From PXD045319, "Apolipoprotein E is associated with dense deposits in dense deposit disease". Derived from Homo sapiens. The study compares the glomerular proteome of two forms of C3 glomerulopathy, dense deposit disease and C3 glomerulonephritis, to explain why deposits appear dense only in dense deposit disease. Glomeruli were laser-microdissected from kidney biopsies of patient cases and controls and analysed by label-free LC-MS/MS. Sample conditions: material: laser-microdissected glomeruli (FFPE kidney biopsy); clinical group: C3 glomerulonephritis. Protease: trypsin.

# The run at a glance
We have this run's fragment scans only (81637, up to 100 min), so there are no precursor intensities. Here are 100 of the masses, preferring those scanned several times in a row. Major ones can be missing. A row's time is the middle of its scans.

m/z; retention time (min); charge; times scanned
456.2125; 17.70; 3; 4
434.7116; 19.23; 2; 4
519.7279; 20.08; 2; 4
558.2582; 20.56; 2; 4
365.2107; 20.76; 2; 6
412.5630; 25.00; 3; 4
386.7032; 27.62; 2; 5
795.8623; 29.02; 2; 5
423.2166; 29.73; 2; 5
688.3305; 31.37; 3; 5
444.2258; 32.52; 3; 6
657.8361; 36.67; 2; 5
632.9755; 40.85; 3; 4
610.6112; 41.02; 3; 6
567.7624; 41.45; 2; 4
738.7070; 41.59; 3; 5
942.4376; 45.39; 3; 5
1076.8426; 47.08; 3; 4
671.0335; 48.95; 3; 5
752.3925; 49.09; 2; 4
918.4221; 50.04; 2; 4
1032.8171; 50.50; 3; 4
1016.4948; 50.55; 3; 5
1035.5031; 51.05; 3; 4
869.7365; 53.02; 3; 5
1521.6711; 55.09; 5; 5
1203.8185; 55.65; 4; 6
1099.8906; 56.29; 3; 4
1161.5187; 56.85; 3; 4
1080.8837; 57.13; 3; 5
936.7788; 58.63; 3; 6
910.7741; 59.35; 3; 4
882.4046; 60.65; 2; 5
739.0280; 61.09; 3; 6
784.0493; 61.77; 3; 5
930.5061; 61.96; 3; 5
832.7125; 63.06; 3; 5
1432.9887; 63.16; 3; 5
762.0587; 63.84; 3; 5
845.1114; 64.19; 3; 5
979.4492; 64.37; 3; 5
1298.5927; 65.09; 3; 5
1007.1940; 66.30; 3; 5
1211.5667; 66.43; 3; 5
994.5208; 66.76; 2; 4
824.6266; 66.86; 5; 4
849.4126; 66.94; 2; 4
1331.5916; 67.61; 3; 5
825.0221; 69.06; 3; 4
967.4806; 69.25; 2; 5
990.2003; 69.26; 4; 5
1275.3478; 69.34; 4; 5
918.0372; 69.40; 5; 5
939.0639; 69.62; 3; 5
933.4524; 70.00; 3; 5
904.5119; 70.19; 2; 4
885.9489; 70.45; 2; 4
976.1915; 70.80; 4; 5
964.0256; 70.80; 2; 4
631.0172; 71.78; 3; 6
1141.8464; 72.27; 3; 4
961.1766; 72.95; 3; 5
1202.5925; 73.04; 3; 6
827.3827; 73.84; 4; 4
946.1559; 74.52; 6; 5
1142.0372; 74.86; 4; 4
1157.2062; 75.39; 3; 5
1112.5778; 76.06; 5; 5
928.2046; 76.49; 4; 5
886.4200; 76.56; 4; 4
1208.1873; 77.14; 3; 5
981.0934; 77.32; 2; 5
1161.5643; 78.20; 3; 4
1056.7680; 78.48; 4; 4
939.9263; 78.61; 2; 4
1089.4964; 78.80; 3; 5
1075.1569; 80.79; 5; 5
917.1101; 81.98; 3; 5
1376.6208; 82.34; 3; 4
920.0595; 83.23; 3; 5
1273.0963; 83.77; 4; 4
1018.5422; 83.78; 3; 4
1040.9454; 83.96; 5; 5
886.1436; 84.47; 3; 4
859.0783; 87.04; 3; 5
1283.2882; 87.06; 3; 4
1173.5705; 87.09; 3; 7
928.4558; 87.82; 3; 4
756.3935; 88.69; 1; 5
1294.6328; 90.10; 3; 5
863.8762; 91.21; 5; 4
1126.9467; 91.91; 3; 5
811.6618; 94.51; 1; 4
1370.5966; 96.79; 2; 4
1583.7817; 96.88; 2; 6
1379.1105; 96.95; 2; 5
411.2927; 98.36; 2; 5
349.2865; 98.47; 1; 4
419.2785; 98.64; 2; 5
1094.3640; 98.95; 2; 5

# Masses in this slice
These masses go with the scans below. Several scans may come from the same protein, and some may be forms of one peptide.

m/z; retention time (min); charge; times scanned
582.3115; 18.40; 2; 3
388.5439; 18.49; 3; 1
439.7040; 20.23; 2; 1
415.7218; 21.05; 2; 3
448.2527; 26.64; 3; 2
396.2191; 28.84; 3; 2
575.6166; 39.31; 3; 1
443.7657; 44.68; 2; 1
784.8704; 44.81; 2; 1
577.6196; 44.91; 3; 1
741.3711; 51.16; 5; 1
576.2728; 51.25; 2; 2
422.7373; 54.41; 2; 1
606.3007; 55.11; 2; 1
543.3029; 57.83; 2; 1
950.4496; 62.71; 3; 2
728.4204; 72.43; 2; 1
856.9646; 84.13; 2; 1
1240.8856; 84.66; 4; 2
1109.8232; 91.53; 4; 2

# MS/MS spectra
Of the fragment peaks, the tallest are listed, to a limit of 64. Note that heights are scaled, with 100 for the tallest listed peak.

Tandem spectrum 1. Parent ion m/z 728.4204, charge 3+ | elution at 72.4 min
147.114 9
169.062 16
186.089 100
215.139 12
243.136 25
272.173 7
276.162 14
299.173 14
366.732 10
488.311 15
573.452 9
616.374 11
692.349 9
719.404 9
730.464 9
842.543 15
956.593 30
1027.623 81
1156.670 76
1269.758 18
Proposed sequence: KVSQERGQLEANLLQVLEK selected as M+1 (prob. 0.90)
Fragment annotation: internal-GQ at 186.089, y9 at 1027.623, y10 at 1156.670, y8 at 956.593, internal-LE at 243.136, y11 at 1269.758, y7 at 842.543, y4 at 488.311, internal-GQL at 299.173, y2 at 276.162, internal-LE-CO at 215.139, y5 at 616.374, y1 at 147.114, y13-NH3++ at 719.404

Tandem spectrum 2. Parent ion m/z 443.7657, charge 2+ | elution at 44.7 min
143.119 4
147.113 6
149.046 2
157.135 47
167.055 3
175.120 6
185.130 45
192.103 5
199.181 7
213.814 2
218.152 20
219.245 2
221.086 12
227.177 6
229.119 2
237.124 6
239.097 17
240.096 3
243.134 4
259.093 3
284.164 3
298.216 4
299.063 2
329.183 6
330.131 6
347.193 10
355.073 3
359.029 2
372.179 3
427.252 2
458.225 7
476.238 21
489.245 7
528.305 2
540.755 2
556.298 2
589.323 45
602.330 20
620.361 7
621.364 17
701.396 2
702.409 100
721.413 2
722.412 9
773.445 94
Proposed sequence: IALLEEAK (prob. 0.99)
Fragment annotation: y6 at 702.409, y7 at 773.445, a2 at 157.135, b2 at 185.130, y5 at 589.323, y4 at 476.238, y2 at 218.152, y3 at 347.193, b7-H2O at 722.412, internal-LL-CO at 199.181, y4-H2O at 458.225, y3-H2O at 329.183, y1 at 147.113, internal-LL at 227.177, internal-EEA at 330.131, internal-LE at 243.134, b3 at 298.216, internal-LEE at 372.179, internal-EE at 259.093

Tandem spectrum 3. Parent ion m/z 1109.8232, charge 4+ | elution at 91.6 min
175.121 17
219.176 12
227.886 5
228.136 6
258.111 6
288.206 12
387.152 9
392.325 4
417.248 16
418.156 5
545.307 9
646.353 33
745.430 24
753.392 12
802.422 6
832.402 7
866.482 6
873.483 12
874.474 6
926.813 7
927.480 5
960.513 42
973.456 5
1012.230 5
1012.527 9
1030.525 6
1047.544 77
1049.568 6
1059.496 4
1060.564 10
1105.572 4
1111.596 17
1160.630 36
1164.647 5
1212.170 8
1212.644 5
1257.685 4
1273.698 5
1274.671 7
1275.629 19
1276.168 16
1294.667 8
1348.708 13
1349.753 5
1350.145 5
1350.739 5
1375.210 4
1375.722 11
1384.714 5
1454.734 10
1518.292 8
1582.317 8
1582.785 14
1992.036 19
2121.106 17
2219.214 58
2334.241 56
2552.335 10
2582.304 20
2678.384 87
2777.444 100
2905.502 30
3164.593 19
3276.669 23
Proposed sequence: WELALGRFWDYLRWVQTLSEQVQEELLSSQVTQELR (prob. 0.99)
Fragment annotation: b22 at 2777.444, b21 at 2678.384, y9 at 1047.544, b18 at 2334.241, y8 at 960.513, y10 at 1160.630, y5 at 646.353, b23 at 2905.502, y6 at 745.430, b26 at 3276.669, b15 at 1992.036, b20++ at 1275.629, y1 at 175.121, y3 at 417.248, y7 at 873.483, y2 at 288.206, b16++ at 1060.564, internal-QEE at 387.152, y4 at 545.307, b25++ at 1582.317, y9-NH3 at 1030.525, internal-VQ at 228.136, internal-EQ at 258.111, y11 at 1273.698, prec-NH3++++ at 1105.572

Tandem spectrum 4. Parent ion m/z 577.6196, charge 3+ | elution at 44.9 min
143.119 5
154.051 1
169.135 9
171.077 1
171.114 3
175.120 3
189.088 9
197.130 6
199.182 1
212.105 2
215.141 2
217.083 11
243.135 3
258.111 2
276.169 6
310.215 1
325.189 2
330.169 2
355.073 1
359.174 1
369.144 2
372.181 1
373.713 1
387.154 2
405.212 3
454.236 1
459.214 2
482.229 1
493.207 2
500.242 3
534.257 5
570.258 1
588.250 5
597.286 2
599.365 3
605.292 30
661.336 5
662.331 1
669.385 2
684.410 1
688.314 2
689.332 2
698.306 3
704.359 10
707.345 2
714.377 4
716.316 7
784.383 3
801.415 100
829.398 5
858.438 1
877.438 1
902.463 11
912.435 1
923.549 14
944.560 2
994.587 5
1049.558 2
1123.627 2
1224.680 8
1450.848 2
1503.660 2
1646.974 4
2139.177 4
Proposed sequence: SELEEQLTPVAEETR (prob. 0.99)
Fragment annotation: y7 at 801.415, y5 at 605.292, b2 at 217.083, y8 at 902.463, y6 at 704.359, a2 at 189.088, internal-PV-CO at 169.135, b6 at 716.316, y2 at 276.169, internal-PV at 197.130, y4 at 534.257, b5 at 588.250, b7 at 829.398, internal-VA-CO at 143.119, internal-LEEQ at 500.242, internal-VA at 171.114, b6-H2O at 698.306, y3 at 405.212, internal-EL at 243.135, y1 at 175.120, y7-NH3 at 784.383, b4 at 459.214, b3 at 330.169, internal-LT at 215.141, internal-EEQ at 387.154, internal-EEQ-H2O at 369.144, a6 at 688.314, internal-EQ at 258.111, internal-ELE at 372.181, b8-H2O at 912.435

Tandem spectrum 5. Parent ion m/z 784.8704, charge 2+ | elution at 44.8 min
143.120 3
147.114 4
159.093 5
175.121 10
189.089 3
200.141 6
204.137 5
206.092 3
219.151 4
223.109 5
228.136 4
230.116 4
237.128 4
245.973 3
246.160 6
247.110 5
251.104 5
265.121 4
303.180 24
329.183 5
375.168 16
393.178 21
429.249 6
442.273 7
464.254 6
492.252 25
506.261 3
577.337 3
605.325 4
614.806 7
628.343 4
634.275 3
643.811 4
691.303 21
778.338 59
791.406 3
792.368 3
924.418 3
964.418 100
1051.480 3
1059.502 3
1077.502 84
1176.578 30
Proposed sequence: YTQVLWSGSEDQR (prob. 0.99)
Fragment annotation: y8 at 964.418, y9 at 1077.502, y7 at 778.338, y10 at 1176.578, b4 at 492.252, y2 at 303.180, y6 at 691.303, b3 at 393.178, b3-H2O at 375.168, y1 at 175.121, a4 at 464.254, internal-QV-CO at 200.141, imm. W at 159.093, internal-TQV at 329.183, b2-H2O at 247.110, internal-TQ at 230.116, b5 at 605.325, a2 at 237.128, y11-H2O++ at 643.811, internal-QV at 228.136, b2 at 265.121, a5 at 577.337, y9-H2O at 1059.502, b6 at 791.406, y5 at 634.275

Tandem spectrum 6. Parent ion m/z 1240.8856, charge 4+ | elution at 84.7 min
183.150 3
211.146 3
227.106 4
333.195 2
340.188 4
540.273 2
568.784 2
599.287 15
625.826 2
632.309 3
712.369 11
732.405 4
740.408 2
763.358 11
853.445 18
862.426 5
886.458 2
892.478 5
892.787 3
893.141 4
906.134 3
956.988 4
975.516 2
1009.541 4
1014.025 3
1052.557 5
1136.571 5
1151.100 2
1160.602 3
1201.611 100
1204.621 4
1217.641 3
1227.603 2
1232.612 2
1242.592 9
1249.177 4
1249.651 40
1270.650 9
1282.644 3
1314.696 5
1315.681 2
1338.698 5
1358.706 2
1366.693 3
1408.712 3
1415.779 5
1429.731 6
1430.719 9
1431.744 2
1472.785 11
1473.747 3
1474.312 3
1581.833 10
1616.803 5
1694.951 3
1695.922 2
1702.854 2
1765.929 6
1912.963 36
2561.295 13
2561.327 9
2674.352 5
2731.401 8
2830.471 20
Proposed sequence: unidentified

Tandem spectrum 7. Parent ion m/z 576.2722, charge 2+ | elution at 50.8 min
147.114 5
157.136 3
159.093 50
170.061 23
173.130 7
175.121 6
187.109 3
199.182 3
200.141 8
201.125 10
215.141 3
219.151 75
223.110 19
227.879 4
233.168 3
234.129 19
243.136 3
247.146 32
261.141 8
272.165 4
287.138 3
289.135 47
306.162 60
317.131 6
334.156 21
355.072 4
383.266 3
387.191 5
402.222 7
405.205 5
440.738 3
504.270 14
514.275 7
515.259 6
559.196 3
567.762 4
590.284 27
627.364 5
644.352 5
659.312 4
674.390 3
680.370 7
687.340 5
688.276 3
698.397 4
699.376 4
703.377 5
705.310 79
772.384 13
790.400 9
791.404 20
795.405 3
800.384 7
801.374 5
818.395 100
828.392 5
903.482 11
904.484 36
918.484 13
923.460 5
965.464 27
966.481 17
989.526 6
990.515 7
Proposed sequence: WFLN(deam)GQEEK (prob. 0.99)
Fragment annotation: y7 at 818.395, y6 at 705.310, a2 at 306.162, imm. W at 159.093, y8 at 965.464, y5 at 590.284, b2 at 334.156, y7-H2O at 800.384, y1 at 147.114, y3 at 405.205, y7-NH3 at 801.374, y3-H2O at 387.191, prec-NH3++ at 567.762, y6-NH3 at 688.276

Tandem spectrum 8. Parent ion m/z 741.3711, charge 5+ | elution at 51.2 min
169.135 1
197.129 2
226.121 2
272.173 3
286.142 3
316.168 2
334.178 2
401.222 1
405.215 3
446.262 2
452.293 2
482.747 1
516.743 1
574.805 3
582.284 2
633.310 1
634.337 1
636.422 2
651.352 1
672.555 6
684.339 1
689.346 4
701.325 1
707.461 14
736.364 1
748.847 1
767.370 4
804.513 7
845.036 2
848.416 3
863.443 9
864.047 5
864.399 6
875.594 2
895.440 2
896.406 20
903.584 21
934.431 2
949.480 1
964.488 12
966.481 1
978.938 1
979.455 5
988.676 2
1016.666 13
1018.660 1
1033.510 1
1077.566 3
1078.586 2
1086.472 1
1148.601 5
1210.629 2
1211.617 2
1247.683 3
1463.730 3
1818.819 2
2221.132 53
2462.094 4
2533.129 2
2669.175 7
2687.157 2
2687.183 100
Proposed sequence: RPGIIVAPVLPGAYQQSHSQGYGYMHQTSVSSMR (prob. 0.90)
Fragment annotation: y24 at 2687.183, b9 at 903.584, y24+++ at 896.406, b7 at 707.461, b10 at 1016.666, y24-H2O at 2669.175, b8 at 804.513, y23+++ at 864.047, y21 at 2462.094, y7 at 767.370, y8 at 895.440, b6 at 636.422, y22 at 2533.129, a10 at 988.676, y16 at 1818.819, internal-PGA at 226.121, internal-PV at 197.129, b9++ at 452.293, y22+++ at 845.036, y9++ at 516.743, internal-PV-CO at 169.135

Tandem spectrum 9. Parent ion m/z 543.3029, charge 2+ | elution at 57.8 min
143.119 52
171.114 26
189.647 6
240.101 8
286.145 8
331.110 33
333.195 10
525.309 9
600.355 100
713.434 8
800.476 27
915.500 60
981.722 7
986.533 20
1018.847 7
Proposed sequence: VADSLPGLWK (prob. 0.99)
Fragment annotation: y5 at 600.355, y8 at 915.500, a2 at 143.119, y7 at 800.476, b2 at 171.114, y9 at 986.533, y2 at 333.195, b3 at 286.145, y6 at 713.434

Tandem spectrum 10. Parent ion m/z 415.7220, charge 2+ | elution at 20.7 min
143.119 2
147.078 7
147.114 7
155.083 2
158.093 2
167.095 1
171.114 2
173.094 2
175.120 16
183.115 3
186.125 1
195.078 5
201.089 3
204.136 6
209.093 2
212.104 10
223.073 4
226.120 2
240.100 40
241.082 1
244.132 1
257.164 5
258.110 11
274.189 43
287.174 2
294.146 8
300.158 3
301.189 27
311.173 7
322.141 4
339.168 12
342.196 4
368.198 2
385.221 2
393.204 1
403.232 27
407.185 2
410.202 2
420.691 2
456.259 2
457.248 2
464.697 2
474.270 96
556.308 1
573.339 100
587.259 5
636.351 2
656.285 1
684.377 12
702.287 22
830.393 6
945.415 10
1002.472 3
Proposed sequence: EQVAEVR (prob. 0.99)
Fragment annotation: y5 at 573.339, y4 at 474.270, y2 at 274.189, b2-H2O at 240.100, y3 at 403.232, y1 at 175.120, y6-NH3 at 684.377, b3-H2O at 339.168, b2 at 258.110, y2-NH3 at 257.164, y6-H2O++ at 342.196, internal-VAE at 300.158, internal-AE at 201.089, y4-H2O at 456.259, y4-NH3 at 457.248, internal-AE-CO at 173.094, y3-H2O at 385.221, internal-VA at 171.114, internal-VA-CO at 143.119, y5++ at 287.174, b4-H2O at 410.202, y1-NH3 at 158.093, b2-NH3 at 241.082, y5-NH3 at 556.308

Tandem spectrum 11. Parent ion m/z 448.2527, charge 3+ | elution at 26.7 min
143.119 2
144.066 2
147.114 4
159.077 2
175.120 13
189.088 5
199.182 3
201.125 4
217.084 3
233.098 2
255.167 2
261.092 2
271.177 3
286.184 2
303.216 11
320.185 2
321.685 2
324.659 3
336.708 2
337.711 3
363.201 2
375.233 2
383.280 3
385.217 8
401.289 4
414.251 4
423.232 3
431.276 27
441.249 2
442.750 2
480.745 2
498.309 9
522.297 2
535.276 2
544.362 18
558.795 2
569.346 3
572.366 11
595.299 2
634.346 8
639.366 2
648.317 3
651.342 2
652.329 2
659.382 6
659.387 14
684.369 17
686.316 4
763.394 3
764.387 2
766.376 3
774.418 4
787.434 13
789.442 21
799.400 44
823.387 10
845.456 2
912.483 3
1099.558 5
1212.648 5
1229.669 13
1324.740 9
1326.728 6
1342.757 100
Proposed sequence: LLRDADDLQKR (prob. 0.99)
Fragment annotation: prec at 1342.757, b7 at 799.400, y3 at 431.276, y4 at 544.362, b6 at 684.369, y1 at 175.120, y10 at 1229.669, y2 at 303.216, b4 at 498.309, y5 at 659.382, y10-NH3 at 1212.648, y9-NH3 at 1099.558, y3-NH3 at 414.251, y6 at 774.418, a2 at 199.182, b3 at 383.280, y7++ at 423.232, b5 at 569.346, b8 at 912.483, y8++ at 480.745, y9++ at 558.795, y7 at 845.456, y5-NH3++ at 321.685

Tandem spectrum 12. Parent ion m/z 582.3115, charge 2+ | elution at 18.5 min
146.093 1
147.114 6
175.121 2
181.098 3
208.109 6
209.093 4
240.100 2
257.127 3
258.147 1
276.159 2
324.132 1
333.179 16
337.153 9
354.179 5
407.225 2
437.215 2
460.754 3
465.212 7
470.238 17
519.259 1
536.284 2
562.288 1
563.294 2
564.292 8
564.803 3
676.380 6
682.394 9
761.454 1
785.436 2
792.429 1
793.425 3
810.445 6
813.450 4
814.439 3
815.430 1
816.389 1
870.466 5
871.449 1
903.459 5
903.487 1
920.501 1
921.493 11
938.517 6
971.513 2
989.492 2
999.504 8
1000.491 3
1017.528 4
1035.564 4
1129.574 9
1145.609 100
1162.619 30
Proposed sequence: QPQQVIHGEK (prob. 0.99)
Fragment annotation: y4 at 470.238, y3 at 333.179, y8-NH3 at 921.493, y6 at 682.394, b3-NH3 at 337.153, b9-H2O at 999.504, b5-NH3 at 564.292, b4-NH3 at 465.212, y8 at 938.517, b2-H2O at 208.109, b6-H2O at 676.380, y1 at 147.114, y7 at 810.445, b8-H2O at 870.466, b3 at 354.179, y9 at 1035.564, b2-NH3 at 209.093, b9 at 1017.528, b7-H2O at 813.450, b7-NH3 at 814.439, y7-NH3 at 793.425, internal-QQ at 257.127, b9-NH3 at 1000.491, y8-H2O++ at 460.754, b5-H2O at 563.294, b7-H2O++ at 407.225, internal-IHGE at 437.215, y2 at 276.159, y7-H2O at 792.429, internal-HGE at 324.132, b8-NH3 at 871.449, y8-H2O at 920.501, y2-H2O at 258.147

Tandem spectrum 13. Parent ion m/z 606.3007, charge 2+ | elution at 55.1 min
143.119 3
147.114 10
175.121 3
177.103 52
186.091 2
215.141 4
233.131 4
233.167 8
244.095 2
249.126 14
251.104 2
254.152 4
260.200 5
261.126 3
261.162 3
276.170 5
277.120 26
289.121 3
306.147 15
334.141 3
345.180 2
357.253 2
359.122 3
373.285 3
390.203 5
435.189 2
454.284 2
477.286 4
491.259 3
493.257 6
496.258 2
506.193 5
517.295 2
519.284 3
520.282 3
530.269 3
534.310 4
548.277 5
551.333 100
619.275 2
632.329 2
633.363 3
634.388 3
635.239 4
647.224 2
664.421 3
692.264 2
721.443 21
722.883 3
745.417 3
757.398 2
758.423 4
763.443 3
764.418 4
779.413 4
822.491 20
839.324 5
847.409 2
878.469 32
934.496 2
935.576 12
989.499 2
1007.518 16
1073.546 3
Proposed sequence: (cam)-FEDENFILK (prob. 0.90)
Fragment annotation: a1 at 177.103, y7 at 878.469, y8 at 1007.518, a2 at 306.147, y1 at 147.114, y2 at 260.200, internal-DENF at 506.193, b6 at 839.324, y3 at 373.285, y6 at 763.443, y5 at 634.388, b2 at 334.141, y6-H2O at 745.417, internal-DEN at 359.122, b5 at 692.264, y8-H2O at 989.499

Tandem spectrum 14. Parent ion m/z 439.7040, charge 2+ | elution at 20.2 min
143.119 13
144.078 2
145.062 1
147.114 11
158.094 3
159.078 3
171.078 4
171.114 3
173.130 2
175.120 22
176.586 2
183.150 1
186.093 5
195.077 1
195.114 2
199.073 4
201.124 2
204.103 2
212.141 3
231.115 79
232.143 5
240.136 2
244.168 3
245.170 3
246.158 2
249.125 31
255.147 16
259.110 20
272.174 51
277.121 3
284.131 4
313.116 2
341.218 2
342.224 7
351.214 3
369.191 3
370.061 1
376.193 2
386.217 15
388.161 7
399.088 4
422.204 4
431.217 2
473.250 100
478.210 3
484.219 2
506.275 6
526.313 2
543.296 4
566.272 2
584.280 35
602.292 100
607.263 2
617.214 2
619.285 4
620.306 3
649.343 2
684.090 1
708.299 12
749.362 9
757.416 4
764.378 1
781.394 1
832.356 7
Proposed sequence: EFESNPR (prob. 0.99)
Fragment annotation: y4 at 473.250, y5 at 602.292, y2 at 272.174, y5-H2O at 584.280, a2 at 249.125, y1 at 175.120, b2-H2O at 259.110, y2-NH3 at 255.147, y3 at 386.217, y6 at 749.362, y3-NH3 at 369.191, b2 at 277.121, y1-NH3 at 158.094

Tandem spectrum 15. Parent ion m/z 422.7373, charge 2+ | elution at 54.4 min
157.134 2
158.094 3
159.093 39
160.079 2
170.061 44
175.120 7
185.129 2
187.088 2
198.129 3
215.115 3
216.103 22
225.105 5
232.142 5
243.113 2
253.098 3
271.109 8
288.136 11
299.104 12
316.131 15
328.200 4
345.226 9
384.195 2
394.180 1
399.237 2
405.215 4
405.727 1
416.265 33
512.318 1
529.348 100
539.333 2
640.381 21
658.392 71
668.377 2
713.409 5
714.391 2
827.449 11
Proposed sequence: WELALGR (prob. 0.99)
Fragment annotation: y5 at 529.348, y6 at 658.392, imm. W at 159.093, y4 at 416.265, y6-H2O at 640.381, b2 at 316.131, a2 at 288.136, y3 at 345.226, y1 at 175.120, y2 at 232.142, y3-NH3 at 328.200, y1-NH3 at 158.094, y2-NH3 at 215.115, internal-LA at 185.129, y4-NH3 at 399.237, internal-LA-CO at 157.134, y5-NH3 at 512.318

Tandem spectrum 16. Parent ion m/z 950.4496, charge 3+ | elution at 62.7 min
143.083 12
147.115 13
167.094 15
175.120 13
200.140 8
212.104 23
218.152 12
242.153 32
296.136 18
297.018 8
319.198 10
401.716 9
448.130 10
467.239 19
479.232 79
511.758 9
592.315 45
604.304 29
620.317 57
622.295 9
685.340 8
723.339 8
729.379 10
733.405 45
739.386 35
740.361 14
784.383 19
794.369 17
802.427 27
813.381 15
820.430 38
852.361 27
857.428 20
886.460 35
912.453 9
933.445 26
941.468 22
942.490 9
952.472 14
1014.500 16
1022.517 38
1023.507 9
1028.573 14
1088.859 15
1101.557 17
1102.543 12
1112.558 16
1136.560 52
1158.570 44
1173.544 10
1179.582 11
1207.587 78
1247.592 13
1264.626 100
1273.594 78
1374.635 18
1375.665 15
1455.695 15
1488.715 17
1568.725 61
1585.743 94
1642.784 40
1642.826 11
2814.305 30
Proposed sequence: (ac)-HTGP(ox)GILSMANAGPNTNGSQFFIC(cam)TAK (prob. 0.20); else (ac)-HTGPGILSM(ox)ANAGPNTNGSQFFIC(cam)TAK (prob. 0.10); else anything else (prob. 0.70)
Fragment annotation under the best match: y4 at 479.232, y5 at 592.315, y10 at 1158.570, y7 at 886.460, y6 at 739.386, y14-NH3++ at 784.383, y9 at 1101.557, y8 at 1014.500, b9 at 952.472, b13-H2O at 1247.592, y1 at 147.115, y2 at 218.152, y3 at 319.198, b10 at 1023.507, y2-H2O at 200.140

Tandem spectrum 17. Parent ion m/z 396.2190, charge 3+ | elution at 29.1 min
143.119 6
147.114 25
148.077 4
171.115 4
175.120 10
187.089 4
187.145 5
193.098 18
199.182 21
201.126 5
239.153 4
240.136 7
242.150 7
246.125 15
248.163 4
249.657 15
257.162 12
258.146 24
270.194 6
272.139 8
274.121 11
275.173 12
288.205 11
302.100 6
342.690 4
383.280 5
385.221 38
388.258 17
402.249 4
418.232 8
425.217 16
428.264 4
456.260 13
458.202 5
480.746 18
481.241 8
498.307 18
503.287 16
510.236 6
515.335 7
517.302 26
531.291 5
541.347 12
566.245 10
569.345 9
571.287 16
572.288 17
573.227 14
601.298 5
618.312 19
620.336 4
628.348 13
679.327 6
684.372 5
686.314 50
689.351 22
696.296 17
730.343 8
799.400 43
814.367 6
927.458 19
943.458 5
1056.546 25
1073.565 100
Compared with scan 11, this peptide measures about 156.10 Da lighter. The peaks in common include that scan's b3, b4, b5, b6 and b7. Shifted by that mass: scan 11's y2 to 147.114 (y1 here), y3 to 275.173 (y2 here), y4 to 388.258 (y3 here), y5 to 503.287 (y4 here), y6 to 618.312 (y5 here).
Proposed sequence: LLRDADDLQK (prob. 0.99)
Fragment annotation: y9 at 1073.565, b7 at 799.400, internal-LRD at 385.221, y9-NH3 at 1056.546, y1 at 147.114, y2-NH3 at 258.146, y6 at 689.351, a2 at 199.182, y5 at 618.312, b4 at 498.307, y8++ at 480.746, y3 at 388.258, y4 at 503.287, b4++ at 249.657, internal-LRDA at 456.260, y2 at 275.173, a5 at 541.347, y2-H2O at 257.162, b5 at 569.345, internal-RD at 272.139, internal-LQ at 242.150, internal-LR at 270.194, internal-DAD at 302.100, b3 at 383.280, b6 at 684.372, internal-RDAD at 458.202, y8-NH3 at 943.458, b6++ at 342.690

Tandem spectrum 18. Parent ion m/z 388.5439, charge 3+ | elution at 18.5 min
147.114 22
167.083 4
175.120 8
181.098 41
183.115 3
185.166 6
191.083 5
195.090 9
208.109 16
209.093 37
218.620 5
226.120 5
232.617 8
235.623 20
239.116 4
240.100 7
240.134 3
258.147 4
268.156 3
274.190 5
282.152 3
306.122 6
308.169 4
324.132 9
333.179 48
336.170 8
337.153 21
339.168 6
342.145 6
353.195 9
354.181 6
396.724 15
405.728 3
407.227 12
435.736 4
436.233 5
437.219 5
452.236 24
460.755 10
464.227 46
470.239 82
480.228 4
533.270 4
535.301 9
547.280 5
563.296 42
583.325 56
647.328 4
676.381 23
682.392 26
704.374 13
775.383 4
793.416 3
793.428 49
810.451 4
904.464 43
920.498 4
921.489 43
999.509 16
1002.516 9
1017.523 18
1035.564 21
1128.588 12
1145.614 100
The same neutral mass as scan 12, in a different charge state and at about the same time. Recurring here: scan 12's b3, b9, y1, y3, y4, y6, y7 and y9.
Proposed sequence: QPQQVIHGEK (prob. 0.99)
Fragment annotation: y4 at 470.239, y5 at 583.325, y7-NH3 at 793.428, y3 at 333.179, b4-H2O at 464.227, y8-NH3 at 921.489, b5-H2O at 563.296, b2-NH3 at 209.093, y6 at 682.392, b6-H2O at 676.381, y1 at 147.114, y9 at 1035.564, b3-NH3 at 337.153, y4++ at 235.623, b9 at 1017.523, b2-H2O at 208.109, b9-H2O at 999.509, y7-H2O++ at 396.724, b7-H2O++ at 407.227, y8-H2O++ at 460.755, internal-HG at 195.090, internal-HGE at 324.132, b3-H2O at 336.170, internal-HGE-H2O at 306.122, b3 at 354.181, b2 at 226.120, b8-H2O++ isotope at 436.233, internal-IHGE at 437.219, y2-H2O at 258.147, b8-H2O++ at 435.736, y8-H2O at 920.498, y7 at 810.451, y7++ at 405.728

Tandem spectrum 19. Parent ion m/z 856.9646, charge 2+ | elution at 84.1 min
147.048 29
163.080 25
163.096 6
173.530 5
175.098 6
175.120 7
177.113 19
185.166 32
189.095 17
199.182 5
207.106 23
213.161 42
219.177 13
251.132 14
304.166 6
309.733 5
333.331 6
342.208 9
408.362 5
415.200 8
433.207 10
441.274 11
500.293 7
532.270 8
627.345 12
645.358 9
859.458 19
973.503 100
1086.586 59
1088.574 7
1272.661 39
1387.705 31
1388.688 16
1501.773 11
Proposed sequence: VLLDWINDVLVEER (prob. 0.99)
Fragment annotation: y8 at 973.503, y9 at 1086.586, b2 at 213.161, y10 at 1272.661, a2 at 185.166, y11 at 1387.705, y7 at 859.458, b4 at 441.274, y3 at 433.207, y5 at 645.358, y4 at 532.270, y3-H2O at 415.200, y1 at 175.120, y2 at 304.166

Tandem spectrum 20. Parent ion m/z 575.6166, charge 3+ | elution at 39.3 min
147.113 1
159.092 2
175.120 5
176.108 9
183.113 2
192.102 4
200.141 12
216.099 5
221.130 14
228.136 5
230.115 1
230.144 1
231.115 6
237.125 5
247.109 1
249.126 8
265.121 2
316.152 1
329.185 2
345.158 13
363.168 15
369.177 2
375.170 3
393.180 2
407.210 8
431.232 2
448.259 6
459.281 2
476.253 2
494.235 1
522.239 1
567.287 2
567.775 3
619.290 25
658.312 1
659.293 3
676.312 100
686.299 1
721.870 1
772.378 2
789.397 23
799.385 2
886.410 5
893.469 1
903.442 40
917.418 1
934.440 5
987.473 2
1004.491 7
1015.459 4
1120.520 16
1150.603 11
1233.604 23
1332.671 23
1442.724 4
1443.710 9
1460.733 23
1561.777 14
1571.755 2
Compared with scan 5, the neutral mass is about 156.10 Da heavier. Shared peaks include scan 5's b2, b3 and y1. Moved by the same mass: scan 5's y2 to 459.281 (y3 here), y7 to 934.440 (y8 here), y8 to 1120.520 (y9 here), y9 to 1233.604 (y10 here), y10 to 1332.671 (y11 here).
Proposed sequence: YTQVLWSGSEDQRR (prob. 0.99)
Fragment annotation: y12 at 1460.733, y10 at 1233.604, y11 at 1332.671, y9 at 1120.520, y13 at 1561.777, y12-NH3 at 1443.710, b9-H2O at 1004.491, y8 at 934.440, a2 at 237.125, y1 at 175.120, y12-H2O at 1442.724, b3-H2O at 375.170, y3 at 459.281, imm. W at 159.092, internal-TQV at 329.185, y6-H2O at 772.378, b2 at 265.121, b3 at 393.180, y12-H2O++ at 721.870, y3++ at 230.144, b2-H2O at 247.109, y8-NH3 at 917.418
Further peaks fit a co-eluting peptide: FTNIGPDTMR [z=2] - b2 at 249.126, b3 at 363.168, y3 at 407.210, b4 at 476.253, y4 at 522.239, y5 at 619.290, y6 at 676.312, y7 at 789.397, y8 at 903.442

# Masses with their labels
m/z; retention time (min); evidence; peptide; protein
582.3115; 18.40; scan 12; QPQQVIHGEK; ITGA3
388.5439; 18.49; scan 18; QPQQVIHGEK; ITGA3
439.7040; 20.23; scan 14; EFESNPR; ITGA8
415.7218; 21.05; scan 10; EQVAEVR; APOE
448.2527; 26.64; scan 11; LLRDADDLQKR; APOE
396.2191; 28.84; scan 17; LLRDADDLQK; APOE
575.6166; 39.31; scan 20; YTQVLWSGSEDQRR; ITGA3
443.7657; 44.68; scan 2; IALLEEAK; RDX (or a close relative)
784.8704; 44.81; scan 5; YTQVLWSGSEDQR; ITGA3
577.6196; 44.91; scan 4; SELEEQLTPVAEETR; APOE
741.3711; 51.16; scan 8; RPGIIVAPVLPGAYQQSHSQGYGYMHQTSVSSMR; NEBL
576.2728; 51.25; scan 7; WFLN(deam)GQEEK; HLA-DRB1
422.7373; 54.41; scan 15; WELALGR; APOE
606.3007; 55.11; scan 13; (cam)-FEDENFILK; PPIA
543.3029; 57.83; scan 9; VADSLPGLWK; MMRN2
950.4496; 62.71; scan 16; (ac)-HTGP(ox)GILSMANAGPNTNGSQFFIC(cam)TAK (only a guess); PPIA, if the peptide is right
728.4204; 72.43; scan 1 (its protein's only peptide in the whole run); KVSQERGQLEANLLQVLEK selected as M+1; KRT80 (or a close relative), a contaminant (rests on one peptide)
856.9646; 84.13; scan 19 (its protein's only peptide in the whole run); VLLDWINDVLVEER; PARVB (rests on one peptide)
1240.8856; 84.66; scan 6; unassigned; -
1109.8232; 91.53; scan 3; WELALGRFWDYLRWVQTLSEQVQEELLSSQVTQELR; APOE

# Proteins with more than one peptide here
- Scans 3, 4, 10, 11, 15 and 17: 6 peptides of Apolipoprotein E (APOE, P02649). These scans cover residues 44-79, 94-108, 166-176 and 252-258 of its 317 residues.
- Scans 5, 12, 18 and 20: 3 peptides of Integrin alpha-3 (ITGA3, P26006). These scans cover residues 144-157 and 412-421 of its 1051 residues.